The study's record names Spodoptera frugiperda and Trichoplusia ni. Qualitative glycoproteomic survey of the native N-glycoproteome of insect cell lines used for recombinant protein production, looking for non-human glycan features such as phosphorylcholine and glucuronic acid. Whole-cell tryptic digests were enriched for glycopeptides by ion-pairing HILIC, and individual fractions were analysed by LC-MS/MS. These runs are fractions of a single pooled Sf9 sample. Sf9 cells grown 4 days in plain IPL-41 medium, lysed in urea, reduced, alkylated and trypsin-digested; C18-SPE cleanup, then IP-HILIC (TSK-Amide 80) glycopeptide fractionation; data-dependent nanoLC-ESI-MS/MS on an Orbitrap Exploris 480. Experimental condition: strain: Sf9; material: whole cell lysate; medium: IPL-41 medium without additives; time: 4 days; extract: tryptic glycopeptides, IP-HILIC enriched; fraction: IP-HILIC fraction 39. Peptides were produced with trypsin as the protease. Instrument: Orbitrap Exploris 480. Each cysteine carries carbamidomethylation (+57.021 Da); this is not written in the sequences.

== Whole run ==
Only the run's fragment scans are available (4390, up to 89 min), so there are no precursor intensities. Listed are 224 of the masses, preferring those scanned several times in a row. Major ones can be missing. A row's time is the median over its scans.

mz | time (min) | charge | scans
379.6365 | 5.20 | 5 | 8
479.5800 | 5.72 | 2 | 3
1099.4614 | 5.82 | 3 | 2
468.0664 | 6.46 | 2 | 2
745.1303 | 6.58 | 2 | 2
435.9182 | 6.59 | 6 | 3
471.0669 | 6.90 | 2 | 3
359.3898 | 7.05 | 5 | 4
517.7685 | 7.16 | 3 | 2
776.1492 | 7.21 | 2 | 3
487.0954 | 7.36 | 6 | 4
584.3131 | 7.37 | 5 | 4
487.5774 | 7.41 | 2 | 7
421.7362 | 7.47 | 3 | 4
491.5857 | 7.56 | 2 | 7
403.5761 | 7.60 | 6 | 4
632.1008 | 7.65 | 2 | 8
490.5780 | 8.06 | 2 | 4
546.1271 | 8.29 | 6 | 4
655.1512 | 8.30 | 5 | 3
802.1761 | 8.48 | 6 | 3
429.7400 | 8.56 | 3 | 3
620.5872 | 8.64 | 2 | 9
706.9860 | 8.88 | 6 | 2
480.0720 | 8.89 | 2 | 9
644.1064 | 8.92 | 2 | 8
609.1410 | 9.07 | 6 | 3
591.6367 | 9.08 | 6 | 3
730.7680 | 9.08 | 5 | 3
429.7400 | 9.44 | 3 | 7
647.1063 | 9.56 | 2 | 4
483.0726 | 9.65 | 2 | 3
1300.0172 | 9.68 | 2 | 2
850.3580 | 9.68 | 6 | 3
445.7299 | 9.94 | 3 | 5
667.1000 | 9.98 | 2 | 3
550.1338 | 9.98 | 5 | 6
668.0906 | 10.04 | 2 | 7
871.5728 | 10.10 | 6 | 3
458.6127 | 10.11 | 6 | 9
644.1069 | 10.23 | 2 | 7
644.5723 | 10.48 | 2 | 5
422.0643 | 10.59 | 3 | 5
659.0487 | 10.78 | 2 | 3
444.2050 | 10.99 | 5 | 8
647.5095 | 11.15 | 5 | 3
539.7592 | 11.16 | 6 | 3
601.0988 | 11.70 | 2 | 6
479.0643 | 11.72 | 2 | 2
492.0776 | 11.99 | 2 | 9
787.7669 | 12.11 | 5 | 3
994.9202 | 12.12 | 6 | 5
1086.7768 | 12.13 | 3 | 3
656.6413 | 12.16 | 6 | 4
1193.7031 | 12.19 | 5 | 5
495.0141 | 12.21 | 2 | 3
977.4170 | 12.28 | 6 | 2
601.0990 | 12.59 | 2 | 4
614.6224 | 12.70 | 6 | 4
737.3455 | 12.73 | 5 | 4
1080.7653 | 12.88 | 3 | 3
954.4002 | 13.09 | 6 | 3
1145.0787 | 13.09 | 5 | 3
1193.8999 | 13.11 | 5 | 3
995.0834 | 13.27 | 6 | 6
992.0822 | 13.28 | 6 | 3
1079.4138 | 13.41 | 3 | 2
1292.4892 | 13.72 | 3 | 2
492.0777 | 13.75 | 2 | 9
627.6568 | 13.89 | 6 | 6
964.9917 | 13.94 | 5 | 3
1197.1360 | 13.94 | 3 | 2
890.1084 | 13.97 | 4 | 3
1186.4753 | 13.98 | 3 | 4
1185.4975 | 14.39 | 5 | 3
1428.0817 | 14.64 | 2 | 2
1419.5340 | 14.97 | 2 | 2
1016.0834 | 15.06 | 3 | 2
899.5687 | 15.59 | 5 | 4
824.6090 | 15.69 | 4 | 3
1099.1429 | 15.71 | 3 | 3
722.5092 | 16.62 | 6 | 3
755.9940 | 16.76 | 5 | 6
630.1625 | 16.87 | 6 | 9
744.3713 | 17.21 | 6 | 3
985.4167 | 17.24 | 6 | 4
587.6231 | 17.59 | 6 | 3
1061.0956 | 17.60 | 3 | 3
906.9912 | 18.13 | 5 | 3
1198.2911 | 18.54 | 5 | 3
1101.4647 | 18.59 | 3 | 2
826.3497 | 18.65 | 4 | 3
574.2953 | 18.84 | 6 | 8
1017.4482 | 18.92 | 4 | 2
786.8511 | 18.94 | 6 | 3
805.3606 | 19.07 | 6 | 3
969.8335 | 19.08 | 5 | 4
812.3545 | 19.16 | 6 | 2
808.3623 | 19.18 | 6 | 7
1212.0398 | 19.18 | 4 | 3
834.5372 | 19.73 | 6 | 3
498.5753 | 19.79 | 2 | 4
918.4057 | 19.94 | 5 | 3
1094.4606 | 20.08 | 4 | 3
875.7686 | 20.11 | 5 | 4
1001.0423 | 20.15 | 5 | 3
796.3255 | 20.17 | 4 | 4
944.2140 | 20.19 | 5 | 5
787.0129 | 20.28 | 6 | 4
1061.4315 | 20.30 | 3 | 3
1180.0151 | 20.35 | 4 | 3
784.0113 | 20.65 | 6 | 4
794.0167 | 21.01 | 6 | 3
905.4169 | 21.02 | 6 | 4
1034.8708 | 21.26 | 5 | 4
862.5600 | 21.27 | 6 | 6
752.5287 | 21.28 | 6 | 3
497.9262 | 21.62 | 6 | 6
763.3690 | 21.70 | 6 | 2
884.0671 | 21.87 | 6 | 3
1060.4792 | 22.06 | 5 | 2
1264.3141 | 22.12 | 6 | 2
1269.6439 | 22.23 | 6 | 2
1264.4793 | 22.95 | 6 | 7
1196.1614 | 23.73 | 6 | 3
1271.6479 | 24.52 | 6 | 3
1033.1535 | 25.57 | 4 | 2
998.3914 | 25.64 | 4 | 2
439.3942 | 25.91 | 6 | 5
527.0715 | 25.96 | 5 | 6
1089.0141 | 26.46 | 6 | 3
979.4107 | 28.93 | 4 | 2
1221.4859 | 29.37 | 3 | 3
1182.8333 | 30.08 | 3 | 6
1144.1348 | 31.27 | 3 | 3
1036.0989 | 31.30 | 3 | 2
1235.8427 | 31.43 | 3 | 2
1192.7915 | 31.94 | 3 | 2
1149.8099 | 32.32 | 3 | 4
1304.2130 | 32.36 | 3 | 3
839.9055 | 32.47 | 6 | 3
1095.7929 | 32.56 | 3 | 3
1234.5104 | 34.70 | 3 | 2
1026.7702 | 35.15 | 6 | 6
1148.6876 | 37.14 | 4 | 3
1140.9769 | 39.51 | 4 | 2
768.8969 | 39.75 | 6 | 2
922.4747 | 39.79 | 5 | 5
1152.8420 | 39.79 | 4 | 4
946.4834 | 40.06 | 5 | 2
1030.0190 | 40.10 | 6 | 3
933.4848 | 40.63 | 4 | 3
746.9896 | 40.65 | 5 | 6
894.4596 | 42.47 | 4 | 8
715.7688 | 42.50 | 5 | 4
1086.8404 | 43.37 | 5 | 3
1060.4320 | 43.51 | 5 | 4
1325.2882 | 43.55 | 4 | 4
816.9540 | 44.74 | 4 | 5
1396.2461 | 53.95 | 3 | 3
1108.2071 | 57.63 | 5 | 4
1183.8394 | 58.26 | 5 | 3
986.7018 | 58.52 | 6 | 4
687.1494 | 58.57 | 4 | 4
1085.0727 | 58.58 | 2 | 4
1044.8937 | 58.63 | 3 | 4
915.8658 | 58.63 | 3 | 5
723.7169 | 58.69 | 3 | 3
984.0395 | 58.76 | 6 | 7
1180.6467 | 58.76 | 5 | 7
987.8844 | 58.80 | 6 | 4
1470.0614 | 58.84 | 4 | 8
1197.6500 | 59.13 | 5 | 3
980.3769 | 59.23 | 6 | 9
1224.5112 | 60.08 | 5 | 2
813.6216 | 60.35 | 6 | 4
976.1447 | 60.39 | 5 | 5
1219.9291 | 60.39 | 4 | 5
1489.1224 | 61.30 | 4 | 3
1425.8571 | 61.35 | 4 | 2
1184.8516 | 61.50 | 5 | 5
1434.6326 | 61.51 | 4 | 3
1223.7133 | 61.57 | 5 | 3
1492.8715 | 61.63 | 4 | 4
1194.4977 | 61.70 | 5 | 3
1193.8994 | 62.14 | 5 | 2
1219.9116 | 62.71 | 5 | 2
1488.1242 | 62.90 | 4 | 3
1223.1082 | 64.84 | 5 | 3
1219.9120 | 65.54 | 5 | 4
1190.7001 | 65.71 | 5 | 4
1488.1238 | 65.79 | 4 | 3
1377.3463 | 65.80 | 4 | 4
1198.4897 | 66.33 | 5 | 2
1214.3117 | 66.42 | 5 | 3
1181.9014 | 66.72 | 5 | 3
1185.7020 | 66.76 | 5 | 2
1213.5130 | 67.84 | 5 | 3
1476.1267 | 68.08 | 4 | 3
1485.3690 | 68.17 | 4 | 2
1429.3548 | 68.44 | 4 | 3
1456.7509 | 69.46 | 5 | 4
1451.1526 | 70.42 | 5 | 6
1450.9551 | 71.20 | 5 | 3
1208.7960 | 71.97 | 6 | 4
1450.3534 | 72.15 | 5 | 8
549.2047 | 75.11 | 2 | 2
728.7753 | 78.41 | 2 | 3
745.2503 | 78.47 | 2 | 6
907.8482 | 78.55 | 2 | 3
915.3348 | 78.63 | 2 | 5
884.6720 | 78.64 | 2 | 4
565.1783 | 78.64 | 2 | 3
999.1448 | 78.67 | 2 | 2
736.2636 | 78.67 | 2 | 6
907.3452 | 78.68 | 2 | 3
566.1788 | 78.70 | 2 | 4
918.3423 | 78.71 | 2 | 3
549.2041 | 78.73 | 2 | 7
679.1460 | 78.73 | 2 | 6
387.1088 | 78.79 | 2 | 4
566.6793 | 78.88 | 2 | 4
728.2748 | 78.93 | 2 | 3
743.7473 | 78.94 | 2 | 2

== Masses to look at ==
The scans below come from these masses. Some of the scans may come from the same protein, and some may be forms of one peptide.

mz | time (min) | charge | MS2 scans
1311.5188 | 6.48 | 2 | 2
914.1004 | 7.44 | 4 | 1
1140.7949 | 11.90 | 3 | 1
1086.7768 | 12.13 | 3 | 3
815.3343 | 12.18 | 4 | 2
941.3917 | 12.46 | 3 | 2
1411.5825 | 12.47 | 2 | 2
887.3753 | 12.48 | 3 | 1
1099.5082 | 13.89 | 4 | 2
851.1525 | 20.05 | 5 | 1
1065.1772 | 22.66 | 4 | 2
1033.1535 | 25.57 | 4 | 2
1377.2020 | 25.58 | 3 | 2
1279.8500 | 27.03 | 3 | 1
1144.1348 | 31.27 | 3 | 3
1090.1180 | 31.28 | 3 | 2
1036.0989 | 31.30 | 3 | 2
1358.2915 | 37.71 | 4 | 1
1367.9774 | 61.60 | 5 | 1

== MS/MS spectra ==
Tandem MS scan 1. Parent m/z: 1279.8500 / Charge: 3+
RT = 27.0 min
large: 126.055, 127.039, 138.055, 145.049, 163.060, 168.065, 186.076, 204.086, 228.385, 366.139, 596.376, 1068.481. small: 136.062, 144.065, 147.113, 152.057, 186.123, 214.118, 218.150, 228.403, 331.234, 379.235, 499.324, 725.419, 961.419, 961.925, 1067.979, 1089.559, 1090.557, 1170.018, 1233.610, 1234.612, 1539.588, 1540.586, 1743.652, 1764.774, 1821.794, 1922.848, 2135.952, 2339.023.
Marked peaks: none
Sequence: no peptide assigned

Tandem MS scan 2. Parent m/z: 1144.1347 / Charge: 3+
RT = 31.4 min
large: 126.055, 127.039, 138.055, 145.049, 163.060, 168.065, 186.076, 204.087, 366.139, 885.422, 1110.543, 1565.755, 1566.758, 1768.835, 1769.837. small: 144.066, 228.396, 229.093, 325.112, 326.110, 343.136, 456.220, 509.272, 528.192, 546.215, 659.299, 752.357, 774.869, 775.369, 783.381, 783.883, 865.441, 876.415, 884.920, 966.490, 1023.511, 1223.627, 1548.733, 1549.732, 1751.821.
Marked peaks:
- y4, 509.272
- y6, 752.357
- y7, 865.441
- y8, 966.490
- y9, 1023.511
- y10, 1110.543
- y11, 1223.627
- b2, 229.093
- b3, 343.136
- b4, 456.220
- b3-NH3, 326.110
- oxonium HexNAc fragment, 138.055
- oxonium HexNAc fragment, 144.066
- oxonium HexNAc-2H2O, 168.065
- oxonium HexNAc-H2O, 186.076
- oxonium HexNAc, 204.087
- oxonium HexHexNAc, 366.139
- oxonium Hex2HexNAc, 528.192
- Y0^2+, 783.381
- Y1^2+, 884.920
- Y0, 1565.755
- Y1, 1768.835
- Y0^2+ isotope, 783.883
- Y1^2+ isotope, 885.422
- Y0 isotope, 1566.758
- Y1 isotope, 1769.837
Sequence: NNN[+1864.6342]ISGTLNENTFK
Assignment confidence: 0.90
Source protein: SFRICE_040026 (SFRICE_040026, A0A2H1WNK9)

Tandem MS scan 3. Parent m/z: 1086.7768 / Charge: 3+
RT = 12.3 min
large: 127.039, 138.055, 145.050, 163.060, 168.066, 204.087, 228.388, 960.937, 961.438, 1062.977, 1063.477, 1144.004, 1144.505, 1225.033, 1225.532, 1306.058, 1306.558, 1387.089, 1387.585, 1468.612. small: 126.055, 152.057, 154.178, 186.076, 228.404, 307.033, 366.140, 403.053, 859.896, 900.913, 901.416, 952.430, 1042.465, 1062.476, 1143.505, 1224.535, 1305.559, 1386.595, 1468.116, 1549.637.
Marked peaks: none
Sequence: no reliable match

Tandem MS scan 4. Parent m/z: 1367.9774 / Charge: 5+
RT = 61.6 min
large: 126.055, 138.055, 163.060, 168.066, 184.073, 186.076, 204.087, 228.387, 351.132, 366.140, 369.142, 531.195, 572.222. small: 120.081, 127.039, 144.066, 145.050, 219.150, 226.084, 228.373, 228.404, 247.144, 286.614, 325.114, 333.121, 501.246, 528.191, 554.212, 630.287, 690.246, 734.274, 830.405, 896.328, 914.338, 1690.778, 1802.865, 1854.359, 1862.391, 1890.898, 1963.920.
Marked peaks: none
Sequence: no reliable match

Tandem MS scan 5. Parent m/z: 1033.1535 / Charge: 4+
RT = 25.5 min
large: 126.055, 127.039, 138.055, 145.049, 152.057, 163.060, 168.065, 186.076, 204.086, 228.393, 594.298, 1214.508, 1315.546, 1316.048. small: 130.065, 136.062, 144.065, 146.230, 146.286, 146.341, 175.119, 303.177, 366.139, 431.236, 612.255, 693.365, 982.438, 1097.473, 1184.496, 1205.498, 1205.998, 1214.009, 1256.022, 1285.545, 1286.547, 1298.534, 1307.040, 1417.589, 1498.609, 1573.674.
Marked peaks:
- y1, 175.119
- y2, 303.177
- y3, 431.236
- y4, 594.298
- y5, 693.365
- y7, 982.438
- y8, 1097.473
- y9, 1184.496
- y10, 1285.545
- b5, 612.255
- oxonium HexNAc fragment, 138.055
- oxonium HexNAc fragment, 144.065
- oxonium HexNAc-2H2O, 168.065
- oxonium HexNAc-H2O, 186.076
- oxonium HexNAc, 204.086
- oxonium HexHexNAc, 366.139
- Y0^2+, 1214.009
- Y1^2+, 1315.546
- Y0^2+ isotope, 1214.508
- y10 isotope, 1286.547
- Y1^2+ isotope, 1316.048
Sequence: VCTNHN[+1702.5813]ETWTSDCEVYQQR
Assignment confidence: 0.90
Source protein: SPARC (LOC118269687, A0A9R0D5F5)

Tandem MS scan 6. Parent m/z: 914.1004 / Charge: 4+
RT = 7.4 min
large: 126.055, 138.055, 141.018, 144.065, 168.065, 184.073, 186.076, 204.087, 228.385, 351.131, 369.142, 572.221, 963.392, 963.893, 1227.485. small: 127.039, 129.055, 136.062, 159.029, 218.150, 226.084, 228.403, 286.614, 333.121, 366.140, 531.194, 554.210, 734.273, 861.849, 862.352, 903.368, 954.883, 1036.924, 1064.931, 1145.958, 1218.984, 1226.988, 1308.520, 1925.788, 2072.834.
Marked peaks: none
Sequence: not identified

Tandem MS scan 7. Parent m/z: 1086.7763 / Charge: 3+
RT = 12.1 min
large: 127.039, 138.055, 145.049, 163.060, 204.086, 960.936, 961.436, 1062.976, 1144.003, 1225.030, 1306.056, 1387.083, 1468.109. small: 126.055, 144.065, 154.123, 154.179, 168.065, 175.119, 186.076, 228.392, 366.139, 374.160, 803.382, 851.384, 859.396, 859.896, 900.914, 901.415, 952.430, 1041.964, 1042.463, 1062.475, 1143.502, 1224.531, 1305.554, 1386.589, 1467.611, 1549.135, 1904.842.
Marked peaks:
- y1, 175.119
- y7, 803.382
- y9, 961.436
- b3, 374.160
- oxonium HexNAc fragment, 138.055
- oxonium HexNAc fragment, 144.065
- oxonium HexNAc-2H2O, 168.065
- oxonium HexNAc-H2O, 186.076
- oxonium HexNAc, 204.086
- oxonium HexHexNAc, 366.139
- Y0^2+, 859.396
- Y1^2+, 960.936
- Y2^2+, 1062.475
- Y3^2+, 1143.502
- Y4^2+, 1224.531
- Y5^2+, 1305.554
- Y0^2+ isotope, 859.896
- Y2^2+ isotope, 1062.976
- Y3^2+ isotope, 1144.003
Sequence: GCRPTN[+1540.5285]ASAGPLCSNR
Assignment confidence: 0.90
Source protein: Integrin beta (SFRICE_000565, A0A2H1WGL4)

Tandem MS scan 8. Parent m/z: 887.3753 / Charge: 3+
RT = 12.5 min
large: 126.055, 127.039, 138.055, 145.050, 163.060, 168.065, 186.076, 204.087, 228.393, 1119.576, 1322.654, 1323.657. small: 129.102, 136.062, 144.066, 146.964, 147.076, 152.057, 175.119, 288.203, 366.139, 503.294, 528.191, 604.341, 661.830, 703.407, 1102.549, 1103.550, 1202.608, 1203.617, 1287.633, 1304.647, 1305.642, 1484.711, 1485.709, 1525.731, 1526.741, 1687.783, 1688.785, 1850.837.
Marked peaks:
- y1, 175.119
- y2, 288.203
- y4, 503.294
- y5, 604.341
- y6, 703.407
- a2, 147.076
- oxonium HexNAc fragment, 138.055
- oxonium HexNAc fragment, 144.066
- oxonium HexNAc-2H2O, 168.065
- oxonium HexNAc-H2O, 186.076
- oxonium HexNAc, 204.087
- oxonium HexHexNAc, 366.139
- oxonium Hex2HexNAc, 528.191
- Y1^2+, 661.830
- Y0, 1119.576
- Y1, 1322.654
- Y2, 1525.731
- Y3, 1687.783
- Y1 isotope, 1323.657
- Y2 isotope, 1526.741
- Y3 isotope, 1688.785
Sequence: SSQN[+1540.5285]VTSQLR
Assignment confidence: 0.90
Source protein: GPI transamidase component PIG-T (LOC126911522, A0A2H1VA38)

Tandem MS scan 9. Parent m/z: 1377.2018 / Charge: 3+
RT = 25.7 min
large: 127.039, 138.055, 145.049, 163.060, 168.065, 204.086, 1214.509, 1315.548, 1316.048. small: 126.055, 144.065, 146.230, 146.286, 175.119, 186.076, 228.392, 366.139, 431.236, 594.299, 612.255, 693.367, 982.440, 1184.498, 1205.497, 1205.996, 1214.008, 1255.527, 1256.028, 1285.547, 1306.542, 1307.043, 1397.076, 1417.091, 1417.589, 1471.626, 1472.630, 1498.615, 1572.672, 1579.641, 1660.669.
Marked peaks:
- y1, 175.119
- y3, 431.236
- y4, 594.299
- y5, 693.367
- y7, 982.440
- y9, 1184.498
- y10, 1285.547
- y11, 1471.626
- y12, 1572.672
- b5, 612.255
- oxonium HexNAc fragment, 138.055
- oxonium HexNAc fragment, 144.065
- oxonium HexNAc-2H2O, 168.065
- oxonium HexNAc-H2O, 186.076
- oxonium HexNAc, 204.086
- oxonium HexHexNAc, 366.139
- Y0^2+, 1214.008
- Y1^2+, 1315.548
- Y2^2+, 1417.091
- Y0^2+ isotope, 1214.509
- Y1^2+ isotope, 1316.048
- Y2^2+ isotope, 1417.589
- y11 isotope, 1472.630
Sequence: VCTNHN[+1702.5813]ETWTSDCEVYQQR
Assignment confidence: 0.90
Source protein: SPARC (LOC118269687, A0A9R0D5F5)

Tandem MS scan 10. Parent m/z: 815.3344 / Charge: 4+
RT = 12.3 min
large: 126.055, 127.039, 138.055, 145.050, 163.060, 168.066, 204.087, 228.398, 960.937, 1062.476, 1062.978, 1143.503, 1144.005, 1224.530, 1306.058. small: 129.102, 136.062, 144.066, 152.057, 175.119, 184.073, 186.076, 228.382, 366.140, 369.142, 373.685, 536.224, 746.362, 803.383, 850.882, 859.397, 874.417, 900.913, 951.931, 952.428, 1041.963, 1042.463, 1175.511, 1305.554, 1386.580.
Marked peaks:
- y1, 175.119
- y4, 536.224
- y6, 746.362
- y6^2+, 373.685
- y7, 803.383
- y8, 874.417
- oxonium HexNAc fragment, 138.055
- oxonium HexNAc fragment, 144.066
- oxonium HexNAc-2H2O, 168.066
- oxonium HexNAc-H2O, 186.076
- oxonium HexNAc, 204.087
- oxonium HexHexNAc, 366.140
- Y0^2+, 859.397
- Y1^2+, 960.937
- Y2^2+, 1062.476
- Y3^2+, 1143.503
- Y4^2+, 1224.530
- Y5^2+, 1305.554
- Y2^2+ isotope, 1062.978
- Y3^2+ isotope, 1144.005
- Y5^2+ isotope, 1306.058
Sequence: GCRPTN[+1540.5285]ASAGPLCSNR
Assignment confidence: 0.90
Source protein: Integrin beta (SFRICE_000565, A0A2H1WGL4)

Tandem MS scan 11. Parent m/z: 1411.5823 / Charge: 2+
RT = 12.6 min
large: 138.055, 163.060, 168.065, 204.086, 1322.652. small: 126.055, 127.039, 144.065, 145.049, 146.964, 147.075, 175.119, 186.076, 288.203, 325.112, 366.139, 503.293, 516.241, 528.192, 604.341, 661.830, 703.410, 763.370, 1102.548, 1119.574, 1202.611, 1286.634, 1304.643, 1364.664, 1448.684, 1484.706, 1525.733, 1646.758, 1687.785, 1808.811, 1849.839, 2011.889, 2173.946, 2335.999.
Marked peaks:
- y1, 175.119
- y2, 288.203
- y4, 503.293
- y5, 604.341
- y6, 703.410
- b5, 516.241
- a2, 147.075
- oxonium HexNAc fragment, 138.055
- oxonium HexNAc fragment, 144.065
- oxonium HexNAc-2H2O, 168.065
- oxonium HexNAc-H2O, 186.076
- oxonium HexNAc, 204.086
- oxonium HexHexNAc, 366.139
- oxonium Hex2HexNAc, 528.192
- Y1^2+, 661.830
- Y2^2+, 763.370
- Y0, 1119.574
- Y1, 1322.652
- Y2, 1525.733
- Y3, 1687.785
- Y4, 1849.839
- Y5, 2011.889
Sequence: SSQN[+1702.5813]VTSQLR
Assignment confidence: 0.90
Source protein: GPI transamidase component PIG-T (LOC126911522, A0A2H1VA38)

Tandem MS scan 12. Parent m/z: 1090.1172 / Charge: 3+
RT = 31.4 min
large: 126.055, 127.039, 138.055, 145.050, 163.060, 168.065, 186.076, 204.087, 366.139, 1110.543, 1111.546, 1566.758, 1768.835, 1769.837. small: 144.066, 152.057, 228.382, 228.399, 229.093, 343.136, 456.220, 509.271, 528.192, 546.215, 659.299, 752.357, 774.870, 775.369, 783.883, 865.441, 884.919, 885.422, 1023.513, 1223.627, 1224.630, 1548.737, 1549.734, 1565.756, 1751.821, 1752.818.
Marked peaks:
- y4, 509.271
- y6, 752.357
- y7, 865.441
- y9, 1023.513
- y10, 1110.543
- y11, 1223.627
- b2, 229.093
- b3, 343.136
- b4, 456.220
- oxonium HexNAc fragment, 138.055
- oxonium HexNAc fragment, 144.066
- oxonium HexNAc-2H2O, 168.065
- oxonium HexNAc-H2O, 186.076
- oxonium HexNAc, 204.087
- oxonium HexHexNAc, 366.139
- oxonium Hex2HexNAc, 528.192
- Y1^2+, 884.919
- Y0, 1565.756
- Y1, 1768.835
- y10 isotope, 1111.546
- Y0 isotope, 1566.758
- Y1 isotope, 1769.837
Sequence: NNN[+1702.5813]ISGTLNENTFK
Assignment confidence: 0.90
Source protein: SFRICE_040026 (SFRICE_040026, A0A2H1WNK9)

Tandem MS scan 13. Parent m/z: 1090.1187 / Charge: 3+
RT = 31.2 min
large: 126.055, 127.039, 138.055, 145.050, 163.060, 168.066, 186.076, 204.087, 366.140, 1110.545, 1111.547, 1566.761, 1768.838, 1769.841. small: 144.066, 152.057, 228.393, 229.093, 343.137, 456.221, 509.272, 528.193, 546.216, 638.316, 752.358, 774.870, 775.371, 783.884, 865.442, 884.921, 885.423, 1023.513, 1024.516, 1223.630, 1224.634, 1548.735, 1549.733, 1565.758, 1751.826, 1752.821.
Marked peaks:
- y4, 509.272
- y5, 638.316
- y6, 752.358
- y7, 865.442
- y9, 1023.513
- y10, 1110.545
- y11, 1223.630
- b2, 229.093
- b3, 343.137
- b4, 456.221
- oxonium HexNAc fragment, 138.055
- oxonium HexNAc fragment, 144.066
- oxonium HexNAc-2H2O, 168.066
- oxonium HexNAc-H2O, 186.076
- oxonium HexNAc, 204.087
- oxonium HexHexNAc, 366.140
- oxonium Hex2HexNAc, 528.193
- Y1^2+, 884.921
- Y0, 1565.758
- Y1, 1768.838
- y9 isotope, 1024.516
- y10 isotope, 1111.547
- y11 isotope, 1224.634
Sequence: NNN[+1702.5813]ISGTLNENTFK
Assignment confidence: 0.90
Source protein: SFRICE_040026 (SFRICE_040026, A0A2H1WNK9)

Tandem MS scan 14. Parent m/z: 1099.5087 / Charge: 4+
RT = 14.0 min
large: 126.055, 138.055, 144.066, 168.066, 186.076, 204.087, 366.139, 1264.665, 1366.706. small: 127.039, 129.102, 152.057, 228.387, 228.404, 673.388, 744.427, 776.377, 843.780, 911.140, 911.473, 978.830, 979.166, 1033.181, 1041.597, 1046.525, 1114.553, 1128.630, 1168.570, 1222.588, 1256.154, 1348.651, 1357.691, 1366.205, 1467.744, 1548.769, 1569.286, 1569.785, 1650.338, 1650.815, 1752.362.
Marked peaks:
- y6, 673.388
- y7, 744.427
- y10, 1041.597
- y11, 1128.630
- b7, 776.377
- y1-H2O, 129.102
- oxonium HexNAc fragment, 138.055
- oxonium HexNAc fragment, 144.066
- oxonium HexNAc-2H2O, 168.066
- oxonium HexNAc-H2O, 186.076
- oxonium HexNAc, 204.087
- oxonium HexHexNAc, 366.139
- Y1^3+, 911.140
- Y2^3+, 978.830
- Y0^2+, 1264.665
- Y1^2+, 1366.205
- Y2^2+, 1467.744
- Y3^2+, 1548.769
- Y1^3+ isotope, 911.473
- Y2^3+ isotope, 979.166
- Y1^2+ isotope, 1366.706
Sequence: KNETTTTPKADNVSPTVAPTVQTK with an N-glycan of composition HexNAc6Hex4 (+1866.688 Da) (unlocalised)
Assignment confidence: 0.90
Source protein: Uncharacterized protein LOC118276217 (LOC118276217, A0A9R0EQ91)

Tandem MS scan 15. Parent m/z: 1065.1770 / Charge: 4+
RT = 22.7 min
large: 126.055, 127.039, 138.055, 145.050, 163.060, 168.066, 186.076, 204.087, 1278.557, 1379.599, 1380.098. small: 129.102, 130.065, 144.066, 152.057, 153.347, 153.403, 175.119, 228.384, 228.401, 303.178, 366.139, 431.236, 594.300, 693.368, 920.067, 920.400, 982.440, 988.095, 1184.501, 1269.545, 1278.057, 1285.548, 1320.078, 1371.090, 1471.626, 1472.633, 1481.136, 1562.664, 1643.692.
Marked peaks:
- y1, 175.119
- y2, 303.178
- y3, 431.236
- y4, 594.300
- y5, 693.368
- y7, 982.440
- y9, 1184.501
- y10, 1285.548
- y11, 1471.626
- oxonium HexNAc fragment, 138.055
- oxonium HexNAc fragment, 144.066
- oxonium HexNAc-2H2O, 168.066
- oxonium HexNAc-H2O, 186.076
- oxonium HexNAc, 204.087
- oxonium HexHexNAc, 366.139
- Y1^3+, 920.067
- Y0^2+, 1278.057
- Y1^2+, 1379.599
- Y2^2+, 1481.136
- Y1^3+ isotope, 920.400
- Y0^2+ isotope, 1278.557
- Y1^2+ isotope, 1380.098
- y11 isotope, 1472.633
Sequence: KVCTNHN[+1702.5813]ETWTSDCEVYQQR
Assignment confidence: 0.90
Source protein: SPARC (LOC118269687, A0A9R0D5F5)

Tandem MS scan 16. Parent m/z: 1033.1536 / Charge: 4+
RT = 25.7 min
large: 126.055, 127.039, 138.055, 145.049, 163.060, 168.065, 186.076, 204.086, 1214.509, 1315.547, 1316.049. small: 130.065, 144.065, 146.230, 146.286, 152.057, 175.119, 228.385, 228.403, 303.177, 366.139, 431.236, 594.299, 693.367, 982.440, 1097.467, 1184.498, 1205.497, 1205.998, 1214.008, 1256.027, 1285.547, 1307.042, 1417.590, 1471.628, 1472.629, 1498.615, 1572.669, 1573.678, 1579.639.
Marked peaks:
- y1, 175.119
- y2, 303.177
- y3, 431.236
- y4, 594.299
- y5, 693.367
- y7, 982.440
- y8, 1097.467
- y9, 1184.498
- y10, 1285.547
- y11, 1471.628
- y12, 1572.669
- oxonium HexNAc fragment, 138.055
- oxonium HexNAc fragment, 144.065
- oxonium HexNAc-2H2O, 168.065
- oxonium HexNAc-H2O, 186.076
- oxonium HexNAc, 204.086
- oxonium HexHexNAc, 366.139
- Y0^2+, 1214.008
- Y1^2+, 1315.547
- Y0^2+ isotope, 1214.509
- Y1^2+ isotope, 1316.049
- y11 isotope, 1472.629
- y12 isotope, 1573.678
Sequence: VCTNHN[+1702.5813]ETWTSDCEVYQQR
Assignment confidence: 0.90
Source protein: SPARC (LOC118269687, A0A9R0D5F5)

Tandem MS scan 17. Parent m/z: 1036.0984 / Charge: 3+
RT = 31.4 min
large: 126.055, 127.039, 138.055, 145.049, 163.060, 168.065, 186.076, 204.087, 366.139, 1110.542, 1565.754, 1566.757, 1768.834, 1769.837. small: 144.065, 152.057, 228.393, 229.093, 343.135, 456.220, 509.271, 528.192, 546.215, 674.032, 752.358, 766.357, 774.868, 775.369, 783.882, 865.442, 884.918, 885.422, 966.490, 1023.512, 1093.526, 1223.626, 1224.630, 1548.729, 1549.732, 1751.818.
Marked peaks:
- y4, 509.271
- y6, 752.358
- y7, 865.442
- y8, 966.490
- y9, 1023.512
- y10, 1110.542
- y11, 1223.626
- b2, 229.093
- b3, 343.135
- b4, 456.220
- y10-NH3, 1093.526
- oxonium HexNAc fragment, 138.055
- oxonium HexNAc fragment, 144.065
- oxonium HexNAc-2H2O, 168.065
- oxonium HexNAc-H2O, 186.076
- oxonium HexNAc, 204.087
- oxonium HexHexNAc, 366.139
- oxonium Hex2HexNAc, 528.192
- Y1^2+, 884.918
- Y0, 1565.754
- Y1, 1768.834
- Y1^2+ isotope, 885.422
- y11 isotope, 1224.630
- Y0 isotope, 1566.757
- Y1 isotope, 1769.837
Sequence: NNN[+1540.5285]ISGTLNENTFK
Assignment confidence: 0.90
Source protein: SFRICE_040026 (SFRICE_040026, A0A2H1WNK9)

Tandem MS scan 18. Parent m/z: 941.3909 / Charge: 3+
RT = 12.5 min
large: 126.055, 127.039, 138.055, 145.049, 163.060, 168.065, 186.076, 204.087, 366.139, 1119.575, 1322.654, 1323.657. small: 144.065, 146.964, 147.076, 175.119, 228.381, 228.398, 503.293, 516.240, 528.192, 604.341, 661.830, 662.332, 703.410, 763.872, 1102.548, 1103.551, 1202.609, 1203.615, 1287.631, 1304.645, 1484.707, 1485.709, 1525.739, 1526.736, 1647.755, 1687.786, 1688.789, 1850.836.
Marked peaks:
- y1, 175.119
- y4, 503.293
- y5, 604.341
- y6, 703.410
- b5, 516.240
- a2, 147.076
- oxonium HexNAc fragment, 138.055
- oxonium HexNAc fragment, 144.065
- oxonium HexNAc-2H2O, 168.065
- oxonium HexNAc-H2O, 186.076
- oxonium HexNAc, 204.087
- oxonium HexHexNAc, 366.139
- oxonium Hex2HexNAc, 528.192
- Y1^2+, 661.830
- Y0, 1119.575
- Y1, 1322.654
- Y2, 1525.739
- Y3, 1687.786
- Y1^2+ isotope, 662.332
- Y1 isotope, 1323.657
- Y2 isotope, 1526.736
- Y3 isotope, 1688.789
Sequence: SSQN[+1702.5813]VTSQLR
Assignment confidence: 0.90
Source protein: GPI transamidase component PIG-T (LOC126911522, A0A2H1VA38)

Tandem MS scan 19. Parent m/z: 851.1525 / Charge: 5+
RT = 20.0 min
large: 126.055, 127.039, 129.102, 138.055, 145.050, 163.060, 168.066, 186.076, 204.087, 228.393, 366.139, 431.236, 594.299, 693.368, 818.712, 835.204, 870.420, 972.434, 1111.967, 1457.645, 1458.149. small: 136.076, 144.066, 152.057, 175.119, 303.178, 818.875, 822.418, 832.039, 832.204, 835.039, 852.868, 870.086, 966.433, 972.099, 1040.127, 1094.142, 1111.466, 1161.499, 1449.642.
Marked peaks: none
Sequence: unassigned

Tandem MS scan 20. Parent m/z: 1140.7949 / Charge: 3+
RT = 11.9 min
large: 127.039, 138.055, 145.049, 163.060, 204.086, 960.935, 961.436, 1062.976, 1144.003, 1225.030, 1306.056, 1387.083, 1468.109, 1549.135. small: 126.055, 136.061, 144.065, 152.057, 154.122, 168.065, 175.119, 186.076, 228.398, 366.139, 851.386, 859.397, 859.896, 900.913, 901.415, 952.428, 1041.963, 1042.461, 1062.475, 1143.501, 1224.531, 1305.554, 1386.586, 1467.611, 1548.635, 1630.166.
Marked peaks: none
Sequence: no confident match

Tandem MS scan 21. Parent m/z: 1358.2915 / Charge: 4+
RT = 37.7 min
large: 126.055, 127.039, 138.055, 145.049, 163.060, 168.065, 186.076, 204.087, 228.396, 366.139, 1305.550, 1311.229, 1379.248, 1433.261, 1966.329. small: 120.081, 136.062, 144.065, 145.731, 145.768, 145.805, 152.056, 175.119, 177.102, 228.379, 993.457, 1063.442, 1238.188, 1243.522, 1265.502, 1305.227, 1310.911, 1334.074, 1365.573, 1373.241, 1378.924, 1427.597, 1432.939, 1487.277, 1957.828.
Marked peaks: none
Sequence: no confident match

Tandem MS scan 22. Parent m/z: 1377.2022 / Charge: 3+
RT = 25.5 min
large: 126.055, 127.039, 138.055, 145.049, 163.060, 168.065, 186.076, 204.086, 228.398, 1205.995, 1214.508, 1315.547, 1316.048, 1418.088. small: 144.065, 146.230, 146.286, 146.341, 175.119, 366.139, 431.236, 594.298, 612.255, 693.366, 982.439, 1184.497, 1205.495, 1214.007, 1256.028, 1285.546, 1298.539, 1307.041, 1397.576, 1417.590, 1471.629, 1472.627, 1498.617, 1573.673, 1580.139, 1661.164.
Marked peaks:
- y1, 175.119
- y3, 431.236
- y4, 594.298
- y5, 693.366
- y7, 982.439
- y9, 1184.497
- y10, 1285.546
- y11, 1471.629
- b5, 612.255
- oxonium HexNAc fragment, 138.055
- oxonium HexNAc fragment, 144.065
- oxonium HexNAc-2H2O, 168.065
- oxonium HexNAc-H2O, 186.076
- oxonium HexNAc, 204.086
- oxonium HexHexNAc, 366.139
- Y0^2+, 1214.007
- Y1^2+, 1315.547
- Y0^2+ isotope, 1214.508
- y11 isotope, 1472.627
Sequence: VCTNHN[+1702.5813]ETWTSDCEVYQQR
Assignment confidence: 0.90
Source protein: SPARC (LOC118269687, A0A9R0D5F5)

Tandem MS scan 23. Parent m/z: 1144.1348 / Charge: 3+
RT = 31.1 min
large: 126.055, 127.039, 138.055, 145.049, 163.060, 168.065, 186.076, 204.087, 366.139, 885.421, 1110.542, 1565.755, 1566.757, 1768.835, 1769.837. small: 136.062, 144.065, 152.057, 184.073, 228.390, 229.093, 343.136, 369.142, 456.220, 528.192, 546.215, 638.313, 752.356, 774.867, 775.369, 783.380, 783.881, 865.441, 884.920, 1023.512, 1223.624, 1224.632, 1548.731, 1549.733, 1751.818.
Marked peaks:
- y5, 638.313
- y6, 752.356
- y7, 865.441
- y9, 1023.512
- y10, 1110.542
- y11, 1223.624
- b2, 229.093
- b3, 343.136
- b4, 456.220
- oxonium HexNAc fragment, 138.055
- oxonium HexNAc fragment, 144.065
- oxonium HexNAc-2H2O, 168.065
- oxonium HexNAc-H2O, 186.076
- oxonium HexNAc, 204.087
- oxonium HexHexNAc, 366.139
- oxonium Hex2HexNAc, 528.192
- Y0^2+, 783.380
- Y1^2+, 884.920
- Y0, 1565.755
- Y1, 1768.835
- Y0^2+ isotope, 783.881
- Y1^2+ isotope, 885.421
- y11 isotope, 1224.632
- Y0 isotope, 1566.757
- Y1 isotope, 1769.837
Sequence: NNN[+1864.6342]ISGTLNENTFK
Assignment confidence: 0.90
Source protein: SFRICE_040026 (SFRICE_040026, A0A2H1WNK9)

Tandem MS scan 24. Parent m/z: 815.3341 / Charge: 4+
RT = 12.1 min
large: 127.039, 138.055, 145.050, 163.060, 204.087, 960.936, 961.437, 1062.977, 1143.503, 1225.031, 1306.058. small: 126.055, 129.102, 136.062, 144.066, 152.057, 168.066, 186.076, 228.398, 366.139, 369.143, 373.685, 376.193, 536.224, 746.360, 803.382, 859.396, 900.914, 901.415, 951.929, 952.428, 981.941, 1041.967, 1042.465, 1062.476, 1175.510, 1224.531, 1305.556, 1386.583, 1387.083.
Marked peaks:
- y3, 376.193
- y4, 536.224
- y6, 746.360
- y6^2+, 373.685
- y7, 803.382
- oxonium HexNAc fragment, 138.055
- oxonium HexNAc fragment, 144.066
- oxonium HexNAc-2H2O, 168.066
- oxonium HexNAc-H2O, 186.076
- oxonium HexNAc, 204.087
- oxonium HexHexNAc, 366.139
- Y0^2+, 859.396
- Y1^2+, 960.936
- Y2^2+, 1062.476
- Y3^2+, 1143.503
- Y4^2+, 1224.531
- Y5^2+, 1305.556
- Y1^2+ isotope, 961.437
- Y2^2+ isotope, 1062.977
- Y4^2+ isotope, 1225.031
- Y5^2+ isotope, 1306.058
Sequence: GCRPTN[+1540.5285]ASAGPLCSNR
Assignment confidence: 0.90
Source protein: Integrin beta (SFRICE_000565, A0A2H1WGL4)

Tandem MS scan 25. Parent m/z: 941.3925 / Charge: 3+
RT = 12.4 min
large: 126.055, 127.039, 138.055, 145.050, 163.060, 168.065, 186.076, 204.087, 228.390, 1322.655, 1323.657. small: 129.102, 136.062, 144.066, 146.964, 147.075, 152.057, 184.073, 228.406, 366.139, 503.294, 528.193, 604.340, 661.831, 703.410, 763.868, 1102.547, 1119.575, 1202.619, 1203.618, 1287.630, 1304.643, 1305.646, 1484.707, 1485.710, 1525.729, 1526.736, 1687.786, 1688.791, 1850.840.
Marked peaks:
- y4, 503.294
- y5, 604.340
- y6, 703.410
- a2, 147.075
- oxonium HexNAc fragment, 138.055
- oxonium HexNAc fragment, 144.066
- oxonium HexNAc-2H2O, 168.065
- oxonium HexNAc-H2O, 186.076
- oxonium HexNAc, 204.087
- oxonium HexHexNAc, 366.139
- oxonium Hex2HexNAc, 528.193
- Y1^2+, 661.831
- Y0, 1119.575
- Y1, 1322.655
- Y2, 1525.729
- Y3, 1687.786
- Y1 isotope, 1323.657
- Y2 isotope, 1526.736
Sequence: SSQN[+1702.5813]VTSQLR
Assignment confidence: 0.90
Source protein: GPI transamidase component PIG-T (LOC126911522, A0A2H1VA38)

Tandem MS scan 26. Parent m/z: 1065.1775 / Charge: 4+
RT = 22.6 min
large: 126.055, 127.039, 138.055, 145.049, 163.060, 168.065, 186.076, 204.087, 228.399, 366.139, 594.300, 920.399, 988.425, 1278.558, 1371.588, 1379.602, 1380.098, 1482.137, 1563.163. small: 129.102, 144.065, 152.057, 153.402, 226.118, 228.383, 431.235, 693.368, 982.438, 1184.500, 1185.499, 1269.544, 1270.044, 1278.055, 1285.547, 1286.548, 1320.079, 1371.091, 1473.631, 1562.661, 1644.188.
Marked peaks:
- y3, 431.235
- y4, 594.300
- y5, 693.368
- y7, 982.438
- y9, 1184.500
- y10, 1285.547
- oxonium HexNAc fragment, 138.055
- oxonium HexNAc fragment, 144.065
- oxonium HexNAc-2H2O, 168.065
- oxonium HexNAc-H2O, 186.076
- oxonium HexNAc, 204.087
- oxonium HexHexNAc, 366.139
- Y0^2+, 1278.055
- Y1^2+, 1379.602
- y9 isotope, 1185.499
- Y0^2+ isotope, 1278.558
- y10 isotope, 1286.548
Sequence: KVCTNHN[+1702.5813]ETWTSDCEVYQQR
Assignment confidence: 0.90
Source protein: SPARC (LOC118269687, A0A9R0D5F5)

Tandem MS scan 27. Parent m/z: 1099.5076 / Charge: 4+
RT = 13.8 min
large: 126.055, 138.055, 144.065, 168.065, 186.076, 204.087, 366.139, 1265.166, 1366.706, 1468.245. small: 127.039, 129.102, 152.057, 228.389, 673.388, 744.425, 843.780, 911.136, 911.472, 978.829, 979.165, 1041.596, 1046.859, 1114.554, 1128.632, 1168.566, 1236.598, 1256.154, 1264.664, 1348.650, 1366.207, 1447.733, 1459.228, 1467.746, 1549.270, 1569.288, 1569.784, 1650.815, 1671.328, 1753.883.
Marked peaks: none
Sequence: no peptide assigned

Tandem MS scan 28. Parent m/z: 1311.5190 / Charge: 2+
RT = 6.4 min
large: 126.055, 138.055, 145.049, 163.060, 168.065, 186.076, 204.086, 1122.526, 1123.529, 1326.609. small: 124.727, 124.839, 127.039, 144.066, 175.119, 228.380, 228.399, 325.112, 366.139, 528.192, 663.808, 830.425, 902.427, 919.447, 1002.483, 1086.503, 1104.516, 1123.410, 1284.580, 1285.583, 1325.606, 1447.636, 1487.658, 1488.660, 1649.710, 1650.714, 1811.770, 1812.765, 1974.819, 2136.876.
Marked peaks: none
Sequence: not identified

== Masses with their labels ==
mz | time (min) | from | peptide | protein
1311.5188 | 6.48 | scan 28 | unassigned | -
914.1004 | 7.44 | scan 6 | unassigned | -
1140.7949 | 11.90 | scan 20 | unassigned | -
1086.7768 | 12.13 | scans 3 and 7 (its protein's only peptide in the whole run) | GCRPTN[+1540.5285]ASAGPLCSNR | Integrin beta (A0A2H1WGL4) (rests on one peptide)
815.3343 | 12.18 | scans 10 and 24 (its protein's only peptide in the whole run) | GCRPTN[+1540.5285]ASAGPLCSNR | Integrin beta (A0A2H1WGL4) (rests on one peptide)
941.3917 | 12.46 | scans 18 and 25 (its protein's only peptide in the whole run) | SSQN[+1702.5813]VTSQLR | GPI transamidase component PIG-T (A0A2H1VA38) (rests on one peptide)
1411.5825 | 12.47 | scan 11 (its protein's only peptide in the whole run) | SSQN[+1702.5813]VTSQLR | GPI transamidase component PIG-T (A0A2H1VA38) (rests on one peptide)
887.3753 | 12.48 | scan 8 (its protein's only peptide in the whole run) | SSQN[+1540.5285]VTSQLR | GPI transamidase component PIG-T (A0A2H1VA38) (rests on one peptide)
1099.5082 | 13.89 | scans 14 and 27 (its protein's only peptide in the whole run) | KNETTTTPKADNVSPTVAPTVQTK, carrying an N-glycan of composition HexNAc6Hex4 (+1866.688 Da) at an undetermined site | Uncharacterized protein LOC118276217 (A0A9R0EQ91) (rests on one peptide)
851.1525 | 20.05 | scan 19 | unassigned | -
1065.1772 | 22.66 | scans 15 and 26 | KVCTNHN[+1702.5813]ETWTSDCEVYQQR | SPARC (A0A9R0D5F5)
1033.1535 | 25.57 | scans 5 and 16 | VCTNHN[+1702.5813]ETWTSDCEVYQQR | SPARC (A0A9R0D5F5)
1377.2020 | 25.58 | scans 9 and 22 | VCTNHN[+1702.5813]ETWTSDCEVYQQR | SPARC (A0A9R0D5F5)
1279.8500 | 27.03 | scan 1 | unassigned | -
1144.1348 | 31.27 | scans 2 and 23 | NNN[+1864.6342]ISGTLNENTFK | SFRICE_040026 (A0A2H1WNK9)
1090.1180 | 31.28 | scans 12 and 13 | NNN[+1702.5813]ISGTLNENTFK | SFRICE_040026 (A0A2H1WNK9)
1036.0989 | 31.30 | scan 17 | NNN[+1540.5285]ISGTLNENTFK | SFRICE_040026 (A0A2H1WNK9)
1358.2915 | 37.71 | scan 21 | unassigned | -
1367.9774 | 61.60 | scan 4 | unassigned | -

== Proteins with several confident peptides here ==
- Scans 5, 9, 15, 16, 22 and 26: 2 peptides of SPARC (LOC118269687, A0A9R0D5F5). These scans cover residues 138-157 of its 322 residues.